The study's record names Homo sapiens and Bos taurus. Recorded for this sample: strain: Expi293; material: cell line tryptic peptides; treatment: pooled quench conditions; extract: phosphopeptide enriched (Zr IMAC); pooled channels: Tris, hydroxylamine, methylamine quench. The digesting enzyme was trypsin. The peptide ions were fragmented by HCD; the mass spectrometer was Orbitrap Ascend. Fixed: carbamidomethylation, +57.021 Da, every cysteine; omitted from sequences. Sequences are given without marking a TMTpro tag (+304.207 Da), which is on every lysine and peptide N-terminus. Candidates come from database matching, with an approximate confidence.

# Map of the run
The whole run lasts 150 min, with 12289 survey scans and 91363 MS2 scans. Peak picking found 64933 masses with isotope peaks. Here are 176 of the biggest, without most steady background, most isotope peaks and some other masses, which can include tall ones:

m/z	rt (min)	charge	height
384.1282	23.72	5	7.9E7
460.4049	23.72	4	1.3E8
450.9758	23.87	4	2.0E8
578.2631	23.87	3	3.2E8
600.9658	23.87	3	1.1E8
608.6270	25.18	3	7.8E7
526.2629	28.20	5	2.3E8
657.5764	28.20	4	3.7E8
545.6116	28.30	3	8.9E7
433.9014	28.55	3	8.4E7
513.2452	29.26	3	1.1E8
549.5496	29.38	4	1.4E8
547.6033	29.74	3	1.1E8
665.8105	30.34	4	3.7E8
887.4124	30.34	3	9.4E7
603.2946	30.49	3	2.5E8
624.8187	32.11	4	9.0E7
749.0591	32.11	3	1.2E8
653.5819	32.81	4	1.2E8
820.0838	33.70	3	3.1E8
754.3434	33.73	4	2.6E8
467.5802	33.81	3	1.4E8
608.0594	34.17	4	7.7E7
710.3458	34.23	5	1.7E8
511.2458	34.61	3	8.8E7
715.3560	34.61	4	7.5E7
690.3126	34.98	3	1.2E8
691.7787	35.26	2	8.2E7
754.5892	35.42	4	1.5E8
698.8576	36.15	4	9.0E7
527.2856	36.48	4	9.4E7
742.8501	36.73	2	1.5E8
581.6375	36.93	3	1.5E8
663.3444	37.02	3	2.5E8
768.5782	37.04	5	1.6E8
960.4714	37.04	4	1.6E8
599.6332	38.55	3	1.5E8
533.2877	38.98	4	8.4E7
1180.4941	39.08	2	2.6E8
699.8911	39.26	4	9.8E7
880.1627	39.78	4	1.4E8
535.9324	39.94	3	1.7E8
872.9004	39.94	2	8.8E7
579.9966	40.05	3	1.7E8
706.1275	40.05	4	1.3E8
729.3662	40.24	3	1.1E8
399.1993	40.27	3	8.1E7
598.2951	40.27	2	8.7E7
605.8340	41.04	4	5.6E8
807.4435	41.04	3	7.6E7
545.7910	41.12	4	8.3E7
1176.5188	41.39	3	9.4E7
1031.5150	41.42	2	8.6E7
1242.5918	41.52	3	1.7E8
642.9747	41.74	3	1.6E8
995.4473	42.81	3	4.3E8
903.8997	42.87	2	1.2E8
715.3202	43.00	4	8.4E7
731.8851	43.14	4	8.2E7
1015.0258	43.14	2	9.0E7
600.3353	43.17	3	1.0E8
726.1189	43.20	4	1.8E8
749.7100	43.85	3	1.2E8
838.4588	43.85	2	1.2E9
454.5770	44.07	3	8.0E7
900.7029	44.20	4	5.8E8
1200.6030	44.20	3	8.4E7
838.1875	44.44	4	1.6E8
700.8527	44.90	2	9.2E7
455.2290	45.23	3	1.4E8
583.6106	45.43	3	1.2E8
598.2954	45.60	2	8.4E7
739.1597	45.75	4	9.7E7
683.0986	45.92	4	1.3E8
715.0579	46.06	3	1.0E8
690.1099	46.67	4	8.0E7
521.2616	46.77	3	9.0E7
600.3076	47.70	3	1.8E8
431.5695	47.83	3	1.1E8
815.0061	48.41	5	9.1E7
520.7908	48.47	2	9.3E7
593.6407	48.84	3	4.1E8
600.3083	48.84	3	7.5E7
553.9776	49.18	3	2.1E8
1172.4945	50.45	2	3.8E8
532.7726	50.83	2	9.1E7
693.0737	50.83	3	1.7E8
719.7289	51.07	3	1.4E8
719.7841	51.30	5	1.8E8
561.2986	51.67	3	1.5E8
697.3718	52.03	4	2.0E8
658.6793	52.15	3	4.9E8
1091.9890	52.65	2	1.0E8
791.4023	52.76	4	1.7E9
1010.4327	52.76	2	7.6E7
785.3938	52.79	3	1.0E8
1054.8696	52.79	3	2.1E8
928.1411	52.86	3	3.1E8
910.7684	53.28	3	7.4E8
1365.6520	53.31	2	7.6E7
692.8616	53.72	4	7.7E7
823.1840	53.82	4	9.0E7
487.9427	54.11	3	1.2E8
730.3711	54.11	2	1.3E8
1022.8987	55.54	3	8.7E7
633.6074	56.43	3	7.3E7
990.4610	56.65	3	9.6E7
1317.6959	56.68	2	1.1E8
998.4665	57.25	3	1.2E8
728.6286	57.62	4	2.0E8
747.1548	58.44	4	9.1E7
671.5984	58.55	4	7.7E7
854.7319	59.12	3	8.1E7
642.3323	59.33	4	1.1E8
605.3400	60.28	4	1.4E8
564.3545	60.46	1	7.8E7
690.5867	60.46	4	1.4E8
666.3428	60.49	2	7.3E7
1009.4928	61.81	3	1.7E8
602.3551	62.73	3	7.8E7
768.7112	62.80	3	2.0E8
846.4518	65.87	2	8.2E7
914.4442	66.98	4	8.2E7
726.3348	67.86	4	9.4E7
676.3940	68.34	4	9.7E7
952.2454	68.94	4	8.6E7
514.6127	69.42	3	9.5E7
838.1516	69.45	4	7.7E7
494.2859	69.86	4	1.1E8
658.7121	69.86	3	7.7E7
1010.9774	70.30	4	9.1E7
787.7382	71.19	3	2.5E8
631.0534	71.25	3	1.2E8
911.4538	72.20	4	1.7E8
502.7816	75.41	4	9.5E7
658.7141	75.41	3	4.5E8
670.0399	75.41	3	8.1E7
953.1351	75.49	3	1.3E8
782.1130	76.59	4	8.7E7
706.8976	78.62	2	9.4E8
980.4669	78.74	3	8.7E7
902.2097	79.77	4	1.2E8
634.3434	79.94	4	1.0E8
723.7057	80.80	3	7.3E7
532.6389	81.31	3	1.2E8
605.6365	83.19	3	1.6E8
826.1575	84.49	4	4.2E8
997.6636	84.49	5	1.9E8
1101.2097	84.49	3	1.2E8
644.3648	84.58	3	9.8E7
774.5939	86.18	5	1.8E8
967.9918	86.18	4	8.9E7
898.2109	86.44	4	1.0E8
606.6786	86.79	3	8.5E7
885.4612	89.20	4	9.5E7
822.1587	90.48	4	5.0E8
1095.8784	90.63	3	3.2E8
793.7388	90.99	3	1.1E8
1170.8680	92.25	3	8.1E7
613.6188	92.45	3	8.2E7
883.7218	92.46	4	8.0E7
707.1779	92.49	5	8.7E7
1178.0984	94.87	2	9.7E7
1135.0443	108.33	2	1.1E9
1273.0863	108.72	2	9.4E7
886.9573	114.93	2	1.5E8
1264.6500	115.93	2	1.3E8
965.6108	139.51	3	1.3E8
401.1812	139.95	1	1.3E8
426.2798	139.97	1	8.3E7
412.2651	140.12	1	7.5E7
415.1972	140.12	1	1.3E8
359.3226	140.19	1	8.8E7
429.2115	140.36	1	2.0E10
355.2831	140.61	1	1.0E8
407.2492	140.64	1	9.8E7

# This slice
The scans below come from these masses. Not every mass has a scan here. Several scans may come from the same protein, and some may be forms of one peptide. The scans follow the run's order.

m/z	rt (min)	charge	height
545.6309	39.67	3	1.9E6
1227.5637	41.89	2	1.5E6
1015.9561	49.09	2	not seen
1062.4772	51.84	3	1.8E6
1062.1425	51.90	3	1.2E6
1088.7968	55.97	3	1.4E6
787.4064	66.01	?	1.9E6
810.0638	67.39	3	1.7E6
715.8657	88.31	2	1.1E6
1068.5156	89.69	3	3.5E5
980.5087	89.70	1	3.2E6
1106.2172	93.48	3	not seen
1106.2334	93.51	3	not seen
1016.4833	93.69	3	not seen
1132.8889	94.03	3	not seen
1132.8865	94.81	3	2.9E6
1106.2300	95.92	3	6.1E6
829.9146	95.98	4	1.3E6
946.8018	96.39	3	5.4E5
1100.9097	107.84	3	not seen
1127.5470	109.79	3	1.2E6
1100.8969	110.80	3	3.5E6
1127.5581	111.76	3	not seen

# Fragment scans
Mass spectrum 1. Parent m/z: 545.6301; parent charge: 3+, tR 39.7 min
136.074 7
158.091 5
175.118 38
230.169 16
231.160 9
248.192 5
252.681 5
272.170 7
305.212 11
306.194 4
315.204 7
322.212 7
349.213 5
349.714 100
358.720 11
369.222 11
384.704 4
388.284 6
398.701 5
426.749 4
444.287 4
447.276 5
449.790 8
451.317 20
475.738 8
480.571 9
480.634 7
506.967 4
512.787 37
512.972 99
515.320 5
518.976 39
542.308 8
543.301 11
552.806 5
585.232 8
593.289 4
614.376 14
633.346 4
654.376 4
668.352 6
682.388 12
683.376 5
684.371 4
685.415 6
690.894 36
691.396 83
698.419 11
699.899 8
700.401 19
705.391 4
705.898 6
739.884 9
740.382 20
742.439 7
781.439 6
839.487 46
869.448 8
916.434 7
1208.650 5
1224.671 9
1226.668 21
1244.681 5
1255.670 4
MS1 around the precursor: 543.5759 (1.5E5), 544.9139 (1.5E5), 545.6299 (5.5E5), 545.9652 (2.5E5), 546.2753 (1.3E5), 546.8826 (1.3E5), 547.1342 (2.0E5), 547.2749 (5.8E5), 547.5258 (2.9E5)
Fragment annotation: [(451.317, "y1"), (614.376, "y2"), (685.415, "y3"), (742.439, "y4"), (839.487, "y5"), (231.160, "b1^2+"), (315.204, "b3^2+"), (398.701, "b4^2+"), (475.738, "b6^2+"), (515.320, "b2-NH3"), (306.194, "b3-H2O^2+"), (698.419, "b4-H3PO4"), (349.714, "b4-H3PO4^2+"), (426.749, "b6-H3PO4^2+"), (512.972, "p-H3PO4^3+"), (136.074, "immonium Y"), (305.212, "cleaved tag")]
Ranked matches:
  RAPS(+79.97)PGAYK | 0.99

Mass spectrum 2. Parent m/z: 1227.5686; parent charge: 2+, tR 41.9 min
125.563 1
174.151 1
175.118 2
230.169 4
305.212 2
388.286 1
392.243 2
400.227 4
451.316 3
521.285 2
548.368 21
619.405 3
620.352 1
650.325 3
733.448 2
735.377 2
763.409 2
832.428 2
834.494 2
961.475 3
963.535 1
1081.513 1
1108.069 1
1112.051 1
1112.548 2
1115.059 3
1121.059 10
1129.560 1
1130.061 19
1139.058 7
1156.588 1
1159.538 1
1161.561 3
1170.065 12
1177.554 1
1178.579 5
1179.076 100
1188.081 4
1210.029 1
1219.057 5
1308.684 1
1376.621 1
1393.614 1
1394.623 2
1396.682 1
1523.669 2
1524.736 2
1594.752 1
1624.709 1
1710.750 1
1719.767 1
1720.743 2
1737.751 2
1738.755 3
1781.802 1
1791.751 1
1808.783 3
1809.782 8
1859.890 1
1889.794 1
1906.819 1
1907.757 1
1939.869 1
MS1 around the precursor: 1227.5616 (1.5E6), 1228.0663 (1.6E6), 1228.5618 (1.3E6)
Fragment annotation: [(451.316, "y1"), (548.368, "y2"), (619.405, "y3"), (733.448, "y4"), (834.494, "y5"), (963.535, "y6"), (392.243, "b1"), (521.285, "b2"), (650.325, "b3"), (763.409, "b4"), (832.428, "b5-H3PO4"), (961.475, "b6-H3PO4"), (1177.554, "b8-H3PO4"), (1393.614, "b10-H3PO4"), (1737.751, "b13-H3PO4"), (1808.783, "b14-H3PO4"), (1178.579, "p-H3PO4^2+"), (1219.057, "p-NH3^2+"), (305.212, "cleaved tag"), (1738.755, "b13-H3PO4 isotope")]
Ranked matches:
  SEEIS(+79.97)ESESEETNAPK | 0.90
  SEEISES(+79.97)ESEETNAPK | 0.05

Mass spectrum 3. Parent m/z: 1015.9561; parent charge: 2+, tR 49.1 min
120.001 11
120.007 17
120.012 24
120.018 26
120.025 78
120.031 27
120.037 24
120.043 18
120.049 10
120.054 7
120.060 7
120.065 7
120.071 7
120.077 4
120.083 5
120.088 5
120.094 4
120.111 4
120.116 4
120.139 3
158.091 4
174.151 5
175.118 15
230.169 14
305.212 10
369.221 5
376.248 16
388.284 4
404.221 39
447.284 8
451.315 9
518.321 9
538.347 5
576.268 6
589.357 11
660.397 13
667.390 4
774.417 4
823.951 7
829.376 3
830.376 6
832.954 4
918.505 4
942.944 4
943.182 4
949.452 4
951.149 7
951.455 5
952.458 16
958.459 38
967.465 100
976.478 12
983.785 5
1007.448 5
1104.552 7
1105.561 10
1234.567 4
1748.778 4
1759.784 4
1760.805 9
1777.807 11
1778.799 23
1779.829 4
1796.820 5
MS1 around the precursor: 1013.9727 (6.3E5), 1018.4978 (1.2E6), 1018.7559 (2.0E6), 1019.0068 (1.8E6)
Fragment annotation: [(175.118, "y1"), (404.221, "y4"), (576.268, "y6"), (376.248, "b1"), (447.284, "b2"), (518.321, "b3"), (589.357, "b4"), (660.397, "b5"), (1104.552, "b8"), (158.091, "y1-NH3"), (829.376, "y9-H3PO4"), (305.212, "cleaved tag"), (1105.561, "b8 isotope")]
Ranked matches:
  AAAAAWEEPS(+79.97)SGN(+0.98)GTAR | 0.80

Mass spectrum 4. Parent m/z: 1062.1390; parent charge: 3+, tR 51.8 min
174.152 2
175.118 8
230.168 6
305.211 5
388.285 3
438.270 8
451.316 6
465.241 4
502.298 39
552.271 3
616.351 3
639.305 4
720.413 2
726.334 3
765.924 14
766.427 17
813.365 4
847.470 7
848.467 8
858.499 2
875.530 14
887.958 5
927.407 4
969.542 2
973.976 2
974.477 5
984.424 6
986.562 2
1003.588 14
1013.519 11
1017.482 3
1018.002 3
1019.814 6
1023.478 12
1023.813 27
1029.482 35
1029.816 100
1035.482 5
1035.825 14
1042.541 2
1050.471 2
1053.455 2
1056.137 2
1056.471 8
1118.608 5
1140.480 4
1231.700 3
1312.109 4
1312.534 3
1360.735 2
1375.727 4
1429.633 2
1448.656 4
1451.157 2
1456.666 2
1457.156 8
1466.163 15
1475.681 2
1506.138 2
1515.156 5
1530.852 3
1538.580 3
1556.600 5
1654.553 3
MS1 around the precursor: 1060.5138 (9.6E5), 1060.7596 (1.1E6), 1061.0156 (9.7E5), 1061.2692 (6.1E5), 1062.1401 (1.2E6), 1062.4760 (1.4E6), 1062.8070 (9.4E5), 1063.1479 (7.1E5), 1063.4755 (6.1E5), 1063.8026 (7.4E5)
Fragment annotation: [(175.118, "y1"), (875.530, "y6"), (438.270, "y6^2+"), (1003.588, "y8"), (502.298, "y8^2+"), (1118.608, "y9"), (1231.700, "y10"), (616.351, "y10^2+"), (1360.735, "y11"), (1530.852, "y13"), (765.924, "y13^2+"), (887.958, "y15^2+"), (973.976, "y17^2+"), (465.241, "b1"), (552.271, "b2"), (639.305, "b3"), (726.334, "b4"), (813.365, "b5"), (927.407, "b7"), (984.424, "b8"), (1654.553, "b14"), (858.499, "y6-NH3"), (986.562, "y8-NH3"), (1053.455, "b9-H3PO4"), (1140.480, "b10-H3PO4"), (1312.534, "b12-H3PO4"), (1556.600, "b14-H3PO4"), (1456.666, "b26-H3PO4^2+"), (1029.482, "p-H3PO4^3+"), (1056.137, "p-H2O^3+"), (1056.471, "p-NH3^3+"), (305.211, "cleaved tag"), (766.427, "y13^2+ isotope"), (1029.816, "p-H3PO4^3+ isotope")]
Ranked matches:
  CSSSSGGGS(+79.97)SGDEDGLELDGAPGGGKR | 0.70
  CSSSSGGGSS(+79.97)GDEDGLELDGAPGGGKR | 0.25

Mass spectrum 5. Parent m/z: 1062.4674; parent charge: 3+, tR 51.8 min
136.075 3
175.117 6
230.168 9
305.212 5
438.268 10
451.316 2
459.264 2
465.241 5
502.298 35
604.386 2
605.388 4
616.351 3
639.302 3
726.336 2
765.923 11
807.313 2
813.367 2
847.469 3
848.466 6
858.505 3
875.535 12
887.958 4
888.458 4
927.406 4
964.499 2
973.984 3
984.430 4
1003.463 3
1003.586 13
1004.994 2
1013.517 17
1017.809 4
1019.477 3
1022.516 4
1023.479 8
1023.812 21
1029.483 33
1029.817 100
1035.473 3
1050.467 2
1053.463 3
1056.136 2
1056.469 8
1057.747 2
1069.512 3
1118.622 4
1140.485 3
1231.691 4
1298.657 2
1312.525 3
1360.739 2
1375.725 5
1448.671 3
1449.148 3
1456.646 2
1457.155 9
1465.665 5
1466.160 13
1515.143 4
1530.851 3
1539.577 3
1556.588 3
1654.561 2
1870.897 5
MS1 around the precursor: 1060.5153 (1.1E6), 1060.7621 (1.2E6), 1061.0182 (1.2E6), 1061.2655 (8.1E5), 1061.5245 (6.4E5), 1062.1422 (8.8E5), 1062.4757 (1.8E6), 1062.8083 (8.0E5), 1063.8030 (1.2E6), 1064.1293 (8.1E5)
Fragment annotation: [(175.117, "y1"), (875.535, "y6"), (438.268, "y6^2+"), (1003.586, "y8"), (502.298, "y8^2+"), (1118.622, "y9"), (1231.691, "y10"), (616.351, "y10^2+"), (1360.739, "y11"), (1530.851, "y13"), (765.923, "y13^2+"), (887.958, "y15^2+"), (973.984, "y17^2+"), (465.241, "b1"), (639.302, "b3"), (726.336, "b4"), (813.367, "b5"), (927.406, "b7"), (984.430, "b8"), (1654.561, "b14"), (858.505, "y6-NH3"), (1140.485, "b10-H3PO4"), (1312.525, "b12-H3PO4"), (1556.588, "b14-H3PO4"), (1029.483, "p-H3PO4^3+"), (1056.136, "p-H2O^3+"), (1056.469, "p-NH3^3+"), (305.212, "cleaved tag"), (888.458, "y15^2+ isotope"), (1029.817, "p-H3PO4^3+ isotope")]
Ranked matches:
  CSSSSGGGS(+79.97)SGDEDGLELDGAPGGGKR isolated at M+1 | 0.60
  CSSSSGGGSS(+79.97)GDEDGLELDGAPGGGKR isolated at M+1 | 0.40

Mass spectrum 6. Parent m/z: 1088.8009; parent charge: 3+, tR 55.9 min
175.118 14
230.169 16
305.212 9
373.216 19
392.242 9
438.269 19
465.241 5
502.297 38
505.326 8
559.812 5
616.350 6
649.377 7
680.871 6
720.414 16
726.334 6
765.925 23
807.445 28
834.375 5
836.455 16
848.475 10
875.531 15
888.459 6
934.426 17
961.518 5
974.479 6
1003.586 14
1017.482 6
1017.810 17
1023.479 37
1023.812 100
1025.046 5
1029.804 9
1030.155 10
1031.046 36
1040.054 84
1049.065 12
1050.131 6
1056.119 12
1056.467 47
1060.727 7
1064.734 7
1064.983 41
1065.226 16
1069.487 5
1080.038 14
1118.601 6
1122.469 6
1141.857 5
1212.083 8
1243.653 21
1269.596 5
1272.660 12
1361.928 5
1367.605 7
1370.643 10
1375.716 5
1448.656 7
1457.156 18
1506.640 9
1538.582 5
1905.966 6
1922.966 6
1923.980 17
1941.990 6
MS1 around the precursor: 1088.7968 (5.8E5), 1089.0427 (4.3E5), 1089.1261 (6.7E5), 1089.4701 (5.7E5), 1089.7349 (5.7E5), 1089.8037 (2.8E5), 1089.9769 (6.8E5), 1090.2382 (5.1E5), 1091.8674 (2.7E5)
Fragment annotation: [(175.118, "y1"), (875.531, "y6"), (438.269, "y6^2+"), (1003.586, "y8"), (502.297, "y8^2+"), (559.812, "y9^2+"), (616.350, "y10^2+"), (680.871, "y11^2+"), (765.925, "y13^2+"), (465.241, "b1"), (726.334, "b4"), (305.212, "cleaved tag")]
Ranked matches:
  CSSSS(+79.97)GGGS(+79.97)SGDEDGLELDGAPGGGKR | 0.40
  CSSSS(+79.97)GGGSS(+79.97)GDEDGLELDGAPGGGKR | 0.15

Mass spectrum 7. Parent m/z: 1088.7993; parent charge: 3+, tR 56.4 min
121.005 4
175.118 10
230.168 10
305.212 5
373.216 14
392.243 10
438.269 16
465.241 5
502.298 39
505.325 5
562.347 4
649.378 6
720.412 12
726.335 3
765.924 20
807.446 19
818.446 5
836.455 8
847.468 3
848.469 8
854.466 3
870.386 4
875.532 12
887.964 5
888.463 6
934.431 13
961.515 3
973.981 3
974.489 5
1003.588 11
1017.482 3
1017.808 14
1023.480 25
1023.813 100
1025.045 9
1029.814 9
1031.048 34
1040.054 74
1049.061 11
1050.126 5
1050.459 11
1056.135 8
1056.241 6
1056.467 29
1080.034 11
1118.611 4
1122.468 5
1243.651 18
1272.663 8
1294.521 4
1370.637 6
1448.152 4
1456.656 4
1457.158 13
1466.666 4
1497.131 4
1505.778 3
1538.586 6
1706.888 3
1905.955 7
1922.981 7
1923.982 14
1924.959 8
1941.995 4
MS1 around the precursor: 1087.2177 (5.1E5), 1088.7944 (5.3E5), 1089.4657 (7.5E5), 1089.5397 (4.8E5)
Fragment annotation: [(175.118, "y1"), (875.532, "y6"), (438.269, "y6^2+"), (1003.588, "y8"), (502.298, "y8^2+"), (1118.611, "y9"), (765.924, "y13^2+"), (887.964, "y15^2+"), (973.981, "y17^2+"), (465.241, "b1"), (726.335, "b4"), (870.386, "b6"), (1056.135, "p-H3PO4^3+"), (305.212, "cleaved tag"), (888.463, "y15^2+ isotope"), (974.489, "y17^2+ isotope")]
Ranked matches:
  CSSSSGGGS(+79.97)S(+79.97)GDEDGLELDGAPGGGKR | 0.35
  CSSSS(+79.97)GGGS(+79.97)SGDEDGLELDGAPGGGKR | 0.25
  CSSSS(+79.97)GGGSS(+79.97)GDEDGLELDGAPGGGKR | 0.15

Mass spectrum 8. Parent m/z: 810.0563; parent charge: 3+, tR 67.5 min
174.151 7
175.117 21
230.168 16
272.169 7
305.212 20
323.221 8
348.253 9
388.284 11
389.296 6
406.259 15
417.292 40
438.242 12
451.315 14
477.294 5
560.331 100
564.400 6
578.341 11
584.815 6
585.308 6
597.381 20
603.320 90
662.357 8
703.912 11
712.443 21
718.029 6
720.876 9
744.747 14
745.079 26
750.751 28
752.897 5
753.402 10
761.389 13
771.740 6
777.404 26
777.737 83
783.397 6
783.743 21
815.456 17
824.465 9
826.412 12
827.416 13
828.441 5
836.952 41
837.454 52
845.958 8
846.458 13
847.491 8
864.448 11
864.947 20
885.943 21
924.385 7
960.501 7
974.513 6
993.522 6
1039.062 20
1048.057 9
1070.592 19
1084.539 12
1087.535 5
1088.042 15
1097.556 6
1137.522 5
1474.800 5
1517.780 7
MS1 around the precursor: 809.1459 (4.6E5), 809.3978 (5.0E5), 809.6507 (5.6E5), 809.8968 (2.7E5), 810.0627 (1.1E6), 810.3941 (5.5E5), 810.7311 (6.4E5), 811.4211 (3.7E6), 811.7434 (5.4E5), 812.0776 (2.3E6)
Fragment annotation: [(175.117, "y1"), (603.320, "y5"), (924.385, "y8"), (885.943, "y13^2+"), (406.259, "b1"), (477.294, "b2"), (752.897, "b8^2+"), (585.308, "y5-H2O"), (826.412, "y8-H3PO4"), (836.952, "y13-H3PO4^2+"), (560.331, "b3-H3PO4"), (974.513, "b7-H3PO4"), (703.912, "b8-H3PO4^2+"), (864.448, "b11-H3PO4^2+"), (777.404, "p-H3PO4^3+"), (847.491, "internal PPGYK"), (305.212, "cleaved tag"), (837.454, "y13-H3PO4^2+ isotope"), (864.947, "b11-H3PO4^2+ isotope")]
Ranked matches:
  TAT(+79.97)PPGYKPGS(+79.97)PPSFR | 0.90

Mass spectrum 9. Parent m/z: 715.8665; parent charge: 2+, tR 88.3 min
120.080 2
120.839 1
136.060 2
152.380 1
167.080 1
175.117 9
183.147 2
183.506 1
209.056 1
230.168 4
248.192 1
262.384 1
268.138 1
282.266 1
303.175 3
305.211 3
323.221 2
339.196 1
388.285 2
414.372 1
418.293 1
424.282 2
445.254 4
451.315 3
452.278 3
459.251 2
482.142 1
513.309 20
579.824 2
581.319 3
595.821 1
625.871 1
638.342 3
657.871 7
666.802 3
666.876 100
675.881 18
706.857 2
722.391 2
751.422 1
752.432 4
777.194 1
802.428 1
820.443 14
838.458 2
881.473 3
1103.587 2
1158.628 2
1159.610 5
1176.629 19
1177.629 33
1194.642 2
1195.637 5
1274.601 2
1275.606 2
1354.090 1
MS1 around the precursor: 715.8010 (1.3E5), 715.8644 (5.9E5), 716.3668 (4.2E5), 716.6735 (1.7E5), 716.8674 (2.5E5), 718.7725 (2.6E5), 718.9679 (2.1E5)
Fragment annotation: [(175.117, "y1"), (303.175, "y2"), (513.309, "y4"), (452.278, "b1"), (581.319, "b2"), (638.342, "b3"), (751.422, "b4"), (752.432, "y7-H3PO4"), (881.473, "y8-H3PO4"), (820.443, "b5-H3PO4"), (1158.628, "b8-H3PO4"), (424.282, "a1"), (666.876, "p-H3PO4^2+"), (706.857, "p-H2O^2+"), (120.080, "immonium F"), (305.211, "cleaved tag")]
Ranked matches:
  FEGLS(+79.97)PLQR | 0.99

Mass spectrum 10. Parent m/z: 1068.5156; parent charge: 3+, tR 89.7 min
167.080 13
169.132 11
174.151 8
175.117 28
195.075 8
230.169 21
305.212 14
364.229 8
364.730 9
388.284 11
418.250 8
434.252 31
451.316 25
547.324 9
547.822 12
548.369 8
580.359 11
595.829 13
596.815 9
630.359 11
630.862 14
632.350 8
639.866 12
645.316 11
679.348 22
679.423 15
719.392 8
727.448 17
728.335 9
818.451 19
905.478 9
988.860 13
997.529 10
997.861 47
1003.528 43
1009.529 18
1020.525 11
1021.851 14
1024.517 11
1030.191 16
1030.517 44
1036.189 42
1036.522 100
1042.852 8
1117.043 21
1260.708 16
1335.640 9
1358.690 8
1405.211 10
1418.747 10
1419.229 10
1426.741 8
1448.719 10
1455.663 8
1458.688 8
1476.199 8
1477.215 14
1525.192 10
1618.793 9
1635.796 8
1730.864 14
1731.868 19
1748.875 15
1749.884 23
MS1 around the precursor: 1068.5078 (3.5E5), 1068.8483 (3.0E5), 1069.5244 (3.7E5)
Fragment annotation: [(175.117, "y1"), (418.250, "y3"), (727.448, "y6"), (364.229, "y6^2+"), (1455.663, "y12"), (728.335, "y12^2+"), (434.252, "b1"), (632.350, "b3"), (719.392, "b4"), (818.451, "b5"), (905.478, "b6"), (1635.796, "b13"), (1748.875, "b14"), (547.324, "y10-H3PO4^2+"), (679.348, "y12-H3PO4^2+"), (1036.522, "y19-H3PO4^2+"), (1730.864, "b14-H2O"), (1731.868, "b14-NH3"), (305.212, "cleaved tag"), (1749.884, "b14 isotope")]
Ranked matches:
  EPTSVSENEGISTIPS(+79.97)PVTS(+79.97)PVLSRR | 0.85
  EPTSVSENEGISTIPS(+79.97)PVT(+79.97)SPVLSRR | 0.05

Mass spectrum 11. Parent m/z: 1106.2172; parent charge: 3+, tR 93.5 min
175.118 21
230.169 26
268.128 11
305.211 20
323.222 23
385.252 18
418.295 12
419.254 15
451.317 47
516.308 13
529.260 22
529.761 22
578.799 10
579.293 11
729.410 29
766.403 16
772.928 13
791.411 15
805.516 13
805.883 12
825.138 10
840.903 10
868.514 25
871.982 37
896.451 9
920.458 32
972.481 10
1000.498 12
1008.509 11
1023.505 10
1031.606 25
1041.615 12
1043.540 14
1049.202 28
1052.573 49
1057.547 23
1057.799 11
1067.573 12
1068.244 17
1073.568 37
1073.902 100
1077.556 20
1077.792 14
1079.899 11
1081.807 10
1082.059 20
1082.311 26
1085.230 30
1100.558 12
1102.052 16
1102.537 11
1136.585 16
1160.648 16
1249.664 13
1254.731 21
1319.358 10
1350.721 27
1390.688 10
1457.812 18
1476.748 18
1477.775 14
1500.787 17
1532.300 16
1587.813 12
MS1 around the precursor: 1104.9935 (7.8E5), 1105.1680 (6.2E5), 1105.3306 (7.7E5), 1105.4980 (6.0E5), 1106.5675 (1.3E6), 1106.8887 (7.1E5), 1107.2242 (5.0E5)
Fragment annotation: [(175.118, "y1"), (805.516, "y4"), (1031.606, "y6"), (516.308, "y6^2+"), (1160.648, "y7"), (1457.812, "y10"), (729.410, "y10^2+"), (772.928, "y11^2+"), (871.982, "y13^2+"), (419.254, "b1"), (766.403, "b4"), (1023.505, "b6"), (1136.585, "b7"), (1249.664, "b8"), (1350.721, "b9"), (1082.059, "y17-H2O^2+"), (1476.748, "b11-H3PO4"), (1073.568, "p-H3PO4^3+"), (1100.558, "p-NH3^3+"), (305.211, "cleaved tag"), (1073.902, "p-H3PO4^3+ isotope")]
Ranked matches:
  NM(+15.99)TVEQLLTGS(+79.97)PTSPTVEPEKPTR | 0.85

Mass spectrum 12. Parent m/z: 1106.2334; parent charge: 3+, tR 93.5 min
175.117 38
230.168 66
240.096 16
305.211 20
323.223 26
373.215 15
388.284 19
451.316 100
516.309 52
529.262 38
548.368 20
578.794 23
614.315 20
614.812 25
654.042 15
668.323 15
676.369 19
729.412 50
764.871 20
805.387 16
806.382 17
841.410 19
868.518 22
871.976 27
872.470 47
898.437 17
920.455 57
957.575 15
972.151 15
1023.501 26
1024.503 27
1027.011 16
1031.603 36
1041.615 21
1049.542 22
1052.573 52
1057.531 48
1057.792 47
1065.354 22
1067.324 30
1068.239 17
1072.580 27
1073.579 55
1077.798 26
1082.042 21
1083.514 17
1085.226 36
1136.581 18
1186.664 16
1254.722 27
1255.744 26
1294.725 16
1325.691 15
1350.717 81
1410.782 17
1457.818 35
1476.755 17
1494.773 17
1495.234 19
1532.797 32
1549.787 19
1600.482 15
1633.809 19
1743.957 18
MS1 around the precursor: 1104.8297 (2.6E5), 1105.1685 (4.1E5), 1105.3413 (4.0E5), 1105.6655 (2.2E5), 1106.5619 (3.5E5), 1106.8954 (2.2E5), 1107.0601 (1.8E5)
The same precursor as scan 11 and at about the same time. Recurring here: scan 11's b7, b9, y1, y6, y6^2+, y10, y10^2+ and y13^2+.
Fragment annotation: [(175.117, "y1"), (373.215, "y3"), (1031.603, "y6"), (516.309, "y6^2+"), (1457.818, "y10"), (729.412, "y10^2+"), (871.976, "y13^2+"), (1325.691, "y21^2+"), (1023.501, "b6"), (1136.581, "b7"), (1350.717, "b9"), (1082.042, "y17-H2O^2+"), (1072.580, "b7-CH4SO"), (1476.755, "b11-H3PO4"), (1073.579, "p-H3PO4^3+"), (305.211, "cleaved tag"), (872.470, "y13^2+ isotope"), (1024.503, "b6 isotope")]
Ranked matches:
  NM(+15.99)TVEQLLTGS(+79.97)PTSPTVEPEKPTR | 0.60
  NM(+15.99)TVEQLLTGSPTS(+79.97)PTVEPEKPTR | 0.20
  NM(+15.99)TVEQLLT(+79.97)GSPTSPTVEPEKPTR | 0.05

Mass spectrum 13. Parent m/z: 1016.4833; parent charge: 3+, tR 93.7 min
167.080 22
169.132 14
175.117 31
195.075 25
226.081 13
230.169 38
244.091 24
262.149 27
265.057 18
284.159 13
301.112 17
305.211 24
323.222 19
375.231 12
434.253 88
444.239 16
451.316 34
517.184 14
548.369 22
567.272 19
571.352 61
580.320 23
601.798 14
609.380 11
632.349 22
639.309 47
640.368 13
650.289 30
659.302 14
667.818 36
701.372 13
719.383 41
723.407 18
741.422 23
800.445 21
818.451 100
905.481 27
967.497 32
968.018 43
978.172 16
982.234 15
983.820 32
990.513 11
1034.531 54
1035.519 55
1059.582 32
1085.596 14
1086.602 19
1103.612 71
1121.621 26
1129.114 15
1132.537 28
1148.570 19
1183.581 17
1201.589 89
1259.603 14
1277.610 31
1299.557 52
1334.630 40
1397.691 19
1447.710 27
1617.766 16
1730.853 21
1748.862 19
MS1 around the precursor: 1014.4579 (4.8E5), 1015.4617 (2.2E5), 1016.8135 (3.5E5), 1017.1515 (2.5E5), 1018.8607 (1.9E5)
Compared with scan 10, the neutral mass is about 156.10 Da lighter. Shared peaks include scan 10's b1, b3, b4, b5, b6, b14 and y1. Moved by the same mass, divided by the ion's charge: that scan's y3 to 262.149 (y2 here), y6 to 571.352 (y5 here), y12 to 1299.557 (y11 here), y12^2+ to 650.289 (y11^2+ here).
Fragment annotation: [(175.117, "y1"), (262.149, "y2"), (375.231, "y3"), (571.352, "y5"), (1035.519, "y9"), (1299.557, "y11"), (650.289, "y11^2+"), (434.253, "b1"), (632.349, "b3"), (719.383, "b4"), (818.451, "b5"), (905.481, "b6"), (1034.531, "b7"), (1148.570, "b8"), (1277.610, "b9"), (1334.630, "b10"), (1447.710, "b11"), (1748.862, "b14"), (640.368, "y6-H3PO4"), (741.422, "y7-H3PO4"), (1201.589, "y11-H3PO4"), (701.372, "b4-H2O"), (800.445, "b5-H2O"), (1259.603, "b9-H2O"), (1617.766, "b13-H2O"), (1730.853, "b14-H2O"), (983.820, "p-H3PO4^3+"), (226.081, "internal EN-H2O"), (244.091, "internal EN"), (265.057, "internal PS(+79.97)"), (301.112, "internal NEG"), (305.211, "cleaved tag")]
Ranked matches:
  EPTSVSENEGISTIPS(+79.97)PVTS(+79.97)PVLSR | 0.98

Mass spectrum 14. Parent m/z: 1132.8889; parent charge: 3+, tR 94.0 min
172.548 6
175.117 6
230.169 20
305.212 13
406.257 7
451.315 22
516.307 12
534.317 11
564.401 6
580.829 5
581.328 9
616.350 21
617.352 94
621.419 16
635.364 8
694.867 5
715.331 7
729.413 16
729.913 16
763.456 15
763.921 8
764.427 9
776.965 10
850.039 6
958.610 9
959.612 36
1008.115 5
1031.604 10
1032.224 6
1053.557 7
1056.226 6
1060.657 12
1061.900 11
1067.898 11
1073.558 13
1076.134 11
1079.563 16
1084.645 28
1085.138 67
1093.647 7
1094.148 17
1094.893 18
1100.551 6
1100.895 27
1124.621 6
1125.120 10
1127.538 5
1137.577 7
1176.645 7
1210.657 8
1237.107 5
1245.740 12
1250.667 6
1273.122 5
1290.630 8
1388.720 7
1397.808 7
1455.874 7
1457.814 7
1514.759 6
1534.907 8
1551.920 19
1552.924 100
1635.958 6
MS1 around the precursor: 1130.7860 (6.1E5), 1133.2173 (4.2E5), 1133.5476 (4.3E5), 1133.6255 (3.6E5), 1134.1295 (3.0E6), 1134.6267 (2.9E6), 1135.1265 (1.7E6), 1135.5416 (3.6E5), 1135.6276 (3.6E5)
Fragment annotation: [(175.117, "y1"), (1031.604, "y6"), (516.307, "y6^2+"), (580.829, "y7^2+"), (1457.814, "y10"), (729.413, "y10^2+"), (763.921, "y11-H3PO4^2+"), (305.212, "cleaved tag"), (729.913, "y10^2+ isotope"), (764.427, "y11-H3PO4^2+ isotope")]
Ranked matches:
  NM(+15.99)T(+79.97)VEQLLTGSPTS(+79.97)PTVEPEKPTR | 0.40
  NM(+15.99)TVEQLLTGS(+79.97)PTS(+79.97)PTVEPEKPTR | 0.10

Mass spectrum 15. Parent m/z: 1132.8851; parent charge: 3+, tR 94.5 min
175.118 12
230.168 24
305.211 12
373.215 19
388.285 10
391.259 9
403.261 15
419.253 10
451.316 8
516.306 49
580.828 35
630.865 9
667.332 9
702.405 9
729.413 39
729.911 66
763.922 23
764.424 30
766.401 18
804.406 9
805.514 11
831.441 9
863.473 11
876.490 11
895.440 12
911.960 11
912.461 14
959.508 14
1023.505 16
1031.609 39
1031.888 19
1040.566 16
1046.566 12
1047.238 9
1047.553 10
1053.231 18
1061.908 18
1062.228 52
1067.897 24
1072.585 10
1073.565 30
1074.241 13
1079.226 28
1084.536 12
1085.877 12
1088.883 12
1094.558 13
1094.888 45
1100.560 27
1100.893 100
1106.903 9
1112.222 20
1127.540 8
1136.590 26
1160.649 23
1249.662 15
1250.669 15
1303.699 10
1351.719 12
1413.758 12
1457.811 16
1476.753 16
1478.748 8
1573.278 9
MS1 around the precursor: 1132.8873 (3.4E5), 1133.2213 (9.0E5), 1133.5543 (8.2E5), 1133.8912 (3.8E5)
Against scan 11, this peptide measures about 80.00 Da heavier. The peaks in common include scan 11's b8, y1, y4, y6, y6^2+, y7, y10 and y10^2+.
Fragment annotation: [(175.118, "y1"), (373.215, "y3"), (805.514, "y4"), (403.261, "y4^2+"), (1031.609, "y6"), (516.306, "y6^2+"), (1160.649, "y7"), (580.828, "y7^2+"), (1457.811, "y10"), (729.413, "y10^2+"), (911.960, "y13^2+"), (419.253, "b1"), (667.332, "b3"), (766.401, "b4"), (895.440, "b5"), (1023.505, "b6"), (1136.590, "b7"), (1249.662, "b8"), (763.922, "y11-H3PO4^2+"), (804.406, "y11-NH3^2+"), (702.405, "b4-CH4SO"), (831.441, "b5-CH4SO"), (959.508, "b6-CH4SO"), (1072.585, "b7-CH4SO"), (1476.753, "b11-H3PO4"), (391.259, "a1"), (305.211, "cleaved tag"), (729.911, "y10^2+ isotope"), (764.424, "y11-H3PO4^2+ isotope"), (912.461, "y13^2+ isotope"), (1250.669, "b8 isotope")]
Ranked matches:
  NM(+15.99)TVEQLLTGS(+79.97)PTS(+79.97)PTVEPEKPTR | 0.90
  NM(+15.99)TVEQLLT(+79.97)GSPTS(+79.97)PTVEPEKPTR | 0.05

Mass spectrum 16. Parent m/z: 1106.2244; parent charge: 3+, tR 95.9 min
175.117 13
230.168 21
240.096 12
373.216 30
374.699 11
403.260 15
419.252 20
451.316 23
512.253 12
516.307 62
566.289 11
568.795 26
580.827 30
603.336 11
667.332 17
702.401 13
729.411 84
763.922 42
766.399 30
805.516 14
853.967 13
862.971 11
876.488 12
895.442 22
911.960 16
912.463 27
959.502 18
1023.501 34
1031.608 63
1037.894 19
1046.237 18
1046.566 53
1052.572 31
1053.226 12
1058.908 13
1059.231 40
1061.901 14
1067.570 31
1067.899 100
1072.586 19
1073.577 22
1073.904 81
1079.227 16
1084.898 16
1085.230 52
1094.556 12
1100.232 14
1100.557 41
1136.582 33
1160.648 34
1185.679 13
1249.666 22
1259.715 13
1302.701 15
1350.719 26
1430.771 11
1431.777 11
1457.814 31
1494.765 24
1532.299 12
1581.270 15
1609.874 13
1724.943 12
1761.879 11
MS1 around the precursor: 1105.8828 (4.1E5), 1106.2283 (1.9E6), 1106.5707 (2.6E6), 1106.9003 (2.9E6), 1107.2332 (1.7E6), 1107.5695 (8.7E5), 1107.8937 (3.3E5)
The same precursor as scan 11, but 2 min later. A modification may sit on another residue here, which would move the fragments between the two sites. Recurring here: scan 11's b9, y1, y4, y6, y6^2+, y7, y10 and y10^2+.
Fragment annotation: [(175.117, "y1"), (373.216, "y3"), (805.516, "y4"), (403.260, "y4^2+"), (1031.608, "y6"), (516.307, "y6^2+"), (1160.648, "y7"), (580.827, "y7^2+"), (1259.715, "y8"), (1457.814, "y10"), (729.411, "y10^2+"), (911.960, "y13^2+"), (419.252, "b1"), (566.289, "b2"), (667.332, "b3"), (766.399, "b4"), (895.442, "b5"), (1023.501, "b6"), (1136.582, "b7"), (1249.666, "b8"), (1350.719, "b9"), (1494.765, "b11"), (763.922, "y11-H3PO4^2+"), (1724.943, "y13-H3PO4"), (862.971, "y13-H3PO4^2+"), (603.336, "b3-CH4SO"), (702.401, "b4-CH4SO"), (959.502, "b6-CH4SO"), (1072.586, "b7-CH4SO"), (1430.771, "b11-CH4SO"), (1761.879, "b14-H3PO4"), (1073.577, "p-H3PO4^3+"), (1084.898, "p-CH4SO^3+"), (1100.232, "p-H2O^3+"), (1100.557, "p-NH3^3+"), (912.463, "y13^2+ isotope"), (1073.904, "p-H3PO4^3+ isotope"), (1085.230, "p-CH4SO^3+ isotope"), (1431.777, "b11-CH4SO isotope")]
Ranked matches:
  NM(+15.99)TVEQLLTGSPTS(+79.97)PTVEPEKPTR | 0.98

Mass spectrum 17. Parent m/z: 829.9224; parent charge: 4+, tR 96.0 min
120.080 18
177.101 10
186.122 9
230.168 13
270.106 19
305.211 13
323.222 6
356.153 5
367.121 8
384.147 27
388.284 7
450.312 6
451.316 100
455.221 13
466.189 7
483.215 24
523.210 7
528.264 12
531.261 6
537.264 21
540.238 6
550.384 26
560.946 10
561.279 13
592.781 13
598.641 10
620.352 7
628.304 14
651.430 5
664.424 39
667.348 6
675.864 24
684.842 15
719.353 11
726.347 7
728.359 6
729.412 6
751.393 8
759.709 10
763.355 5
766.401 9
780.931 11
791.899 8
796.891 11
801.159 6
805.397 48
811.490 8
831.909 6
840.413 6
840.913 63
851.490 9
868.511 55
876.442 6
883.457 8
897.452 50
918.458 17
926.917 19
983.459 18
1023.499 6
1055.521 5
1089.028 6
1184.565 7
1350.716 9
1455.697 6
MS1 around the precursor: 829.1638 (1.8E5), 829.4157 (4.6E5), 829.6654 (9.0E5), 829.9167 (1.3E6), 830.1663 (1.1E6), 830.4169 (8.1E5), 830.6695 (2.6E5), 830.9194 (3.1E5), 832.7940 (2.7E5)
Fragment annotation: [(729.412, "y10^2+"), (766.401, "b4"), (1023.499, "b6"), (1350.716, "b9"), (305.211, "cleaved tag")]
Ranked matches:
  NM(+15.99)TVEQLLTGS(+79.97)PTSPTVEPEKPTR | 0.30
  NM(+15.99)TVEQLLTGSPTS(+79.97)PTVEPEKPTR | 0.25

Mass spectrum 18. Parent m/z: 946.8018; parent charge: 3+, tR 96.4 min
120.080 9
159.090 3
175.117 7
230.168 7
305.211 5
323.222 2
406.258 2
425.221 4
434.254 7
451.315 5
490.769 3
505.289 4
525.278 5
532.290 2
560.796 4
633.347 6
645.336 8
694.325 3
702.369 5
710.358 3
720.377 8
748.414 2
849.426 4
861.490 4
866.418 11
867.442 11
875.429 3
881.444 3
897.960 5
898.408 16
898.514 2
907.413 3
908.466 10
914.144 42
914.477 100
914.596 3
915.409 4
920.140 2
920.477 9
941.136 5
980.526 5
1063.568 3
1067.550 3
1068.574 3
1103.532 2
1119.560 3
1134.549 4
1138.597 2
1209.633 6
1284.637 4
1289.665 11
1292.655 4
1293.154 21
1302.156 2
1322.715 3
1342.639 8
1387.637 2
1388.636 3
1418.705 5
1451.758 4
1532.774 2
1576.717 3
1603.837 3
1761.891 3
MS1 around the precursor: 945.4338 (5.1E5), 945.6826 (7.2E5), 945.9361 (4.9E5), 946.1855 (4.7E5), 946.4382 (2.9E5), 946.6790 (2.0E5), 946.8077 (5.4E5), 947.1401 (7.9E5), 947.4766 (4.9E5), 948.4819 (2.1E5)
Fragment annotation: [(175.117, "y1"), (1387.637, "y9"), (694.325, "y9^2+"), (1103.532, "y17^2+"), (434.254, "b1"), (505.289, "b2"), (633.347, "b3"), (720.377, "b4"), (867.442, "b5"), (980.526, "b6"), (1067.550, "b7"), (1138.597, "b8"), (1209.633, "b9"), (1322.715, "b10"), (1451.758, "b11"), (1063.568, "y7-H3PO4"), (532.290, "y7-H3PO4^2+"), (1289.665, "y9-H3PO4"), (645.336, "y9-H3PO4^2+"), (1418.705, "y10-H3PO4"), (702.369, "b4-H2O"), (406.258, "a1"), (914.144, "p-H3PO4^3+"), (120.080, "immonium F"), (305.211, "cleaved tag"), (914.477, "p-H3PO4^3+ isotope"), (1388.636, "y9 isotope")]
Ranked matches:
  EAQSFISAAIEPES(+79.97)GKSNER | 0.50
  EAQSFISAAIEPESGKS(+79.97)NER | 0.50

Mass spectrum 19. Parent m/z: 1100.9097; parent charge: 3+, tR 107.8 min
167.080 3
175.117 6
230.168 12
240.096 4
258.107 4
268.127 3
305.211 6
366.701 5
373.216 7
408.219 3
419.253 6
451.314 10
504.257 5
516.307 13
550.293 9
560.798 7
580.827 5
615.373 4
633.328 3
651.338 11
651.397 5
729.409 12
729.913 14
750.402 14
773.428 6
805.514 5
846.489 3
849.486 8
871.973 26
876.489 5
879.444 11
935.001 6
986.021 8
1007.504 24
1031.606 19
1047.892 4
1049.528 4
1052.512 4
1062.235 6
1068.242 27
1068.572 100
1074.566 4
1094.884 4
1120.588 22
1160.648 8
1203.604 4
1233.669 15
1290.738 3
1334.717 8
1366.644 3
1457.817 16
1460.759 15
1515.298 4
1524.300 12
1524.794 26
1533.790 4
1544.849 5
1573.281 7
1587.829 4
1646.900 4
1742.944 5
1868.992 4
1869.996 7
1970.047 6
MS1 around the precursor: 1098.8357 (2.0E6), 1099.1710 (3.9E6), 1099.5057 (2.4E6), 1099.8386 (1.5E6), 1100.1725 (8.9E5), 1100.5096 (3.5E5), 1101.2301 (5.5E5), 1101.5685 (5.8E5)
Relative to scan 11, this peptide measures about 15.92 Da lighter. Shared peaks include scan 11's y1, y4, y6, y6^2+, y7, y10, y10^2+ and y13^2+.
Fragment annotation: [(175.117, "y1"), (373.216, "y3"), (805.514, "y4"), (1031.606, "y6"), (516.307, "y6^2+"), (1160.648, "y7"), (580.827, "y7^2+"), (1457.817, "y10"), (729.409, "y10^2+"), (1544.849, "y11"), (1742.944, "y13"), (871.973, "y13^2+"), (419.253, "b1"), (550.293, "b2"), (651.338, "b3"), (750.402, "b4"), (879.444, "b5"), (1007.504, "b6"), (1120.588, "b7"), (1233.669, "b8"), (1334.717, "b9"), (1868.992, "y15-H3PO4"), (935.001, "y15-H3PO4^2+"), (1970.047, "y16-H3PO4"), (633.328, "b3-H2O"), (1460.759, "b11-H3PO4"), (1068.242, "p-H3PO4^3+"), (1094.884, "p-H2O^3+"), (240.096, "internal EQ-H2O"), (258.107, "internal EQ"), (305.211, "cleaved tag"), (729.913, "y10^2+ isotope"), (1869.996, "y15-H3PO4 isotope")]
Ranked matches:
  NMTVEQLLTGS(+79.97)PTSPTVEPEKPTR | 0.90

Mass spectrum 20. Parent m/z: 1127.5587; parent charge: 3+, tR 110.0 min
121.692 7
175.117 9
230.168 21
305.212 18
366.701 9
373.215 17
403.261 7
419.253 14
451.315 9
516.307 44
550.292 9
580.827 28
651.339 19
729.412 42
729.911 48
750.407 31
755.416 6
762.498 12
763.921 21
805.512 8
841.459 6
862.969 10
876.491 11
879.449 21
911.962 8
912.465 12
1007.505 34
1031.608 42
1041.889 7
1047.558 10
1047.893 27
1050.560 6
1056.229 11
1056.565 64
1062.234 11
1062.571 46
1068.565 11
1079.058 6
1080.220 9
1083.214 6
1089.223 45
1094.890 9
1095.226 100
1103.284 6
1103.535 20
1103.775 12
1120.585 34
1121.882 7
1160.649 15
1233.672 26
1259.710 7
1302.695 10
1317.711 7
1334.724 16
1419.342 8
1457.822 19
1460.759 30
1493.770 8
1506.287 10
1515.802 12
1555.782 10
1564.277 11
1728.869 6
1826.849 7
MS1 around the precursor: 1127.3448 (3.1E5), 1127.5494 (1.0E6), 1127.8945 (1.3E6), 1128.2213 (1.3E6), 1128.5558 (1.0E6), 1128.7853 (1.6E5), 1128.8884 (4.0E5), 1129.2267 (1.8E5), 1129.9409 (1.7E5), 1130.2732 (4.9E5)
Compared with scan 19, this peptide measures about 79.95 Da heavier. Recurring here: scan 19's y3, y4, y6, y6^2+, y7, y7^2+, y10 and y10^2+. Shifted by that mass, divided by the ion's charge: scan 19's y13^2+ to 911.962.
Fragment annotation: [(175.117, "y1"), (373.215, "y3"), (805.512, "y4"), (403.261, "y4^2+"), (1031.608, "y6"), (516.307, "y6^2+"), (1160.649, "y7"), (580.827, "y7^2+"), (1259.710, "y8"), (1457.822, "y10"), (729.412, "y10^2+"), (911.962, "y13^2+"), (419.253, "b1"), (550.292, "b2"), (651.339, "b3"), (750.407, "b4"), (879.449, "b5"), (1007.505, "b6"), (1120.585, "b7"), (1233.672, "b8"), (1334.724, "b9"), (763.921, "y11-H3PO4^2+"), (862.969, "y13-H3PO4^2+"), (1460.759, "b11-H3PO4"), (1094.890, "p-H3PO4^3+"), (1121.882, "p-NH3^3+"), (305.212, "cleaved tag"), (729.911, "y10^2+ isotope"), (912.465, "y13^2+ isotope")]
Ranked matches:
  NMTVEQLLTGS(+79.97)PTS(+79.97)PTVEPEKPTR | 0.98

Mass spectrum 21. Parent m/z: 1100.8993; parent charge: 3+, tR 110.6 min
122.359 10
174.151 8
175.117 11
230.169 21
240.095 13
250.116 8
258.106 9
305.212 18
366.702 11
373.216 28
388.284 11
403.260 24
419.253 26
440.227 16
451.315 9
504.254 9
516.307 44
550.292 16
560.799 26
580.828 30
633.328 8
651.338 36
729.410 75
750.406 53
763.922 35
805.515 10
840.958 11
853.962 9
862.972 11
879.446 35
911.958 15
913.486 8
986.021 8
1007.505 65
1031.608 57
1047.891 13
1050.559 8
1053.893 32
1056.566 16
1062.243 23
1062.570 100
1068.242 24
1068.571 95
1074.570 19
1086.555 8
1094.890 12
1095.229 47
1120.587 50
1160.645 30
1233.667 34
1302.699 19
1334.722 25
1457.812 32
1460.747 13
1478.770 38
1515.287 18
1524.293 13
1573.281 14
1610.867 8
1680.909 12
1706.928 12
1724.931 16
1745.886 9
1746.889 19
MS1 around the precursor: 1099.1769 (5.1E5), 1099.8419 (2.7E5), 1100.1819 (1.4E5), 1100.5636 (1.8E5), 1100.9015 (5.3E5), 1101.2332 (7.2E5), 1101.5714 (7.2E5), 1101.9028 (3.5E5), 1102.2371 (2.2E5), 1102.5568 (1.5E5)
Same precursor as scan 19, but 3 min later. A modification may sit on another residue here, which would move the fragments between the two sites. Shared peaks include that scan's y3, y4, y6, y6^2+, y7, y7^2+, y10 and y10^2+.
Fragment annotation: [(175.117, "y1"), (373.216, "y3"), (805.515, "y4"), (403.260, "y4^2+"), (1031.608, "y6"), (516.307, "y6^2+"), (1160.645, "y7"), (580.828, "y7^2+"), (1457.812, "y10"), (729.410, "y10^2+"), (911.958, "y13^2+"), (419.253, "b1"), (550.292, "b2"), (651.338, "b3"), (750.406, "b4"), (879.446, "b5"), (1007.505, "b6"), (1120.587, "b7"), (1233.667, "b8"), (1334.722, "b9"), (1478.770, "b11"), (763.922, "y11-H3PO4^2+"), (1724.931, "y13-H3PO4"), (862.972, "y13-H3PO4^2+"), (633.328, "b3-H2O"), (1460.747, "b11-H2O"), (1745.886, "b14-H3PO4"), (1068.242, "p-H3PO4^3+"), (1094.890, "p-H2O^3+"), (1095.229, "p-NH3^3+"), (240.095, "internal EQ-H2O"), (258.106, "internal EQ"), (305.212, "cleaved tag")]
Ranked matches:
  NMTVEQLLTGSPTS(+79.97)PTVEPEKPTR | 0.98

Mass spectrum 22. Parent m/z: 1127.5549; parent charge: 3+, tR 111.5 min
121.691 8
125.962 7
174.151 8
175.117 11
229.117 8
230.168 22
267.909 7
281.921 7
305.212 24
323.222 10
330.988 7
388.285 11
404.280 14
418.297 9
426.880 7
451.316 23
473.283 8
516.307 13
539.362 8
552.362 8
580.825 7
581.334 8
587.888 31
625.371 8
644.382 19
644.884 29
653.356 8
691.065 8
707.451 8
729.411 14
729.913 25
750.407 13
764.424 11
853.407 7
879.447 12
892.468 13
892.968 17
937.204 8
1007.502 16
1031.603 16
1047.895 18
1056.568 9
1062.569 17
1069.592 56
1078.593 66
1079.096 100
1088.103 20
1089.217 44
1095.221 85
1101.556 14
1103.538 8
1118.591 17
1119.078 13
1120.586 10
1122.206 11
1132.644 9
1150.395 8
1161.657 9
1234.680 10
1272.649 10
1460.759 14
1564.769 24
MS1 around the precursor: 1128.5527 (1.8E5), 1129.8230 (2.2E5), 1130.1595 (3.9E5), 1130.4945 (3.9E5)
Same precursor as scan 20, but 2 min later. Shared peaks include scan 20's b5, b6, b7, y1, y6, y6^2+, y7^2+ and y10^2+.
Fragment annotation: [(175.117, "y1"), (1031.603, "y6"), (516.307, "y6^2+"), (580.825, "y7^2+"), (729.411, "y10^2+"), (750.407, "b4"), (879.447, "b5"), (1007.502, "b6"), (1120.586, "b7"), (1460.759, "b11-H3PO4"), (305.212, "cleaved tag"), (729.913, "y10^2+ isotope")]
Ranked matches:
  NMTVEQLLTGS(+79.97)PTS(+79.97)PTVEPEKPTR | 0.60
  NMTVEQLLT(+79.97)GSPTS(+79.97)PTVEPEKPTR | 0.10
  NMTVEQLLTGS(+79.97)PT(+79.97)SPTVEPEKPTR | 0.10

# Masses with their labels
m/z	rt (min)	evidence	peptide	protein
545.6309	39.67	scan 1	RAPS(+79.97)PGAYK	ATN1
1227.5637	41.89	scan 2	SEEIS(+79.97)ESESEETNAPK (site uncertain)	ATN1
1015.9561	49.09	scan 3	AAAAAWEEPS(+79.97)SGN(+0.98)GTAR (uncertain)	RCC2, if the peptide is right
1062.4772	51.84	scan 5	CSSSSGGGS(+79.97)SGDEDGLELDGAPGGGKR isolated at M+1 (site uncertain)	RCC2
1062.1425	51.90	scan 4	CSSSSGGGS(+79.97)SGDEDGLELDGAPGGGKR (site uncertain)	RCC2
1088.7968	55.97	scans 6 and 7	CSSSS(+79.97)GGGS(+79.97)SGDEDGLELDGAPGGGKR (only a guess)	RCC2, if the peptide is right
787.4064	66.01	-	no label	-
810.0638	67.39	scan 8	TAT(+79.97)PPGYKPGS(+79.97)PPSFR	ATN1
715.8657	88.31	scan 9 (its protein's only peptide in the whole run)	FEGLS(+79.97)PLQR	BOLA1 (rests on one peptide)
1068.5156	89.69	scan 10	EPTSVSENEGISTIPS(+79.97)PVTS(+79.97)PVLSRR (site uncertain)	DDHD1
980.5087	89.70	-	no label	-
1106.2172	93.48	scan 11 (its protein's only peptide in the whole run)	NM(+15.99)TVEQLLTGS(+79.97)PTSPTVEPEKPTR	UBE2O (rests on one peptide)
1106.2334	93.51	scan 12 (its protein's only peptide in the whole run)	NM(+15.99)TVEQLLTGS(+79.97)PTSPTVEPEKPTR (site uncertain)	UBE2O (rests on one peptide)
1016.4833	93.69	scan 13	EPTSVSENEGISTIPS(+79.97)PVTS(+79.97)PVLSR	DDHD1
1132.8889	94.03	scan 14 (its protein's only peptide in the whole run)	NM(+15.99)T(+79.97)VEQLLTGSPTS(+79.97)PTVEPEKPTR (only a guess)	UBE2O, if the peptide is right (rests on one peptide)
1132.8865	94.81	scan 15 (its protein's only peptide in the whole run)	NM(+15.99)TVEQLLTGS(+79.97)PTS(+79.97)PTVEPEKPTR (site uncertain)	UBE2O (rests on one peptide)
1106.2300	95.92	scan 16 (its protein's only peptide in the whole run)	NM(+15.99)TVEQLLTGSPTS(+79.97)PTVEPEKPTR	UBE2O (rests on one peptide)
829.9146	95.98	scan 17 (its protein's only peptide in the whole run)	NM(+15.99)TVEQLLTGS(+79.97)PTSPTVEPEKPTR (only a guess)	UBE2O, if the peptide is right (rests on one peptide)
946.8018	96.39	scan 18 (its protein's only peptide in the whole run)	EAQSFISAAIEPES(+79.97)GKSNER (site uncertain)	SREK1 (rests on one peptide)
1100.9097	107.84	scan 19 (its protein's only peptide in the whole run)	NMTVEQLLTGS(+79.97)PTSPTVEPEKPTR	UBE2O (rests on one peptide)
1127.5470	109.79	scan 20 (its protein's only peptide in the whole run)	NMTVEQLLTGS(+79.97)PTS(+79.97)PTVEPEKPTR	UBE2O (rests on one peptide)
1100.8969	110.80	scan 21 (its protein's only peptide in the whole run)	NMTVEQLLTGSPTS(+79.97)PTVEPEKPTR	UBE2O (rests on one peptide)
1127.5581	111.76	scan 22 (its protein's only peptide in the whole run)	NMTVEQLLTGS(+79.97)PTS(+79.97)PTVEPEKPTR (uncertain)	UBE2O, if the peptide is right (rests on one peptide)

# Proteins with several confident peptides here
- Scans 1, 2 and 8: 3 peptides of Atrophin-1 (ATN1, P54259). These scans cover residues 73-88 and 642-666 of its 1190 residues.
- Scans 10 and 13: 2 peptides of Phospholipase DDHD1 (DDHD1, Q8NEL9). These scans cover residues 708-733 of its 900 residues.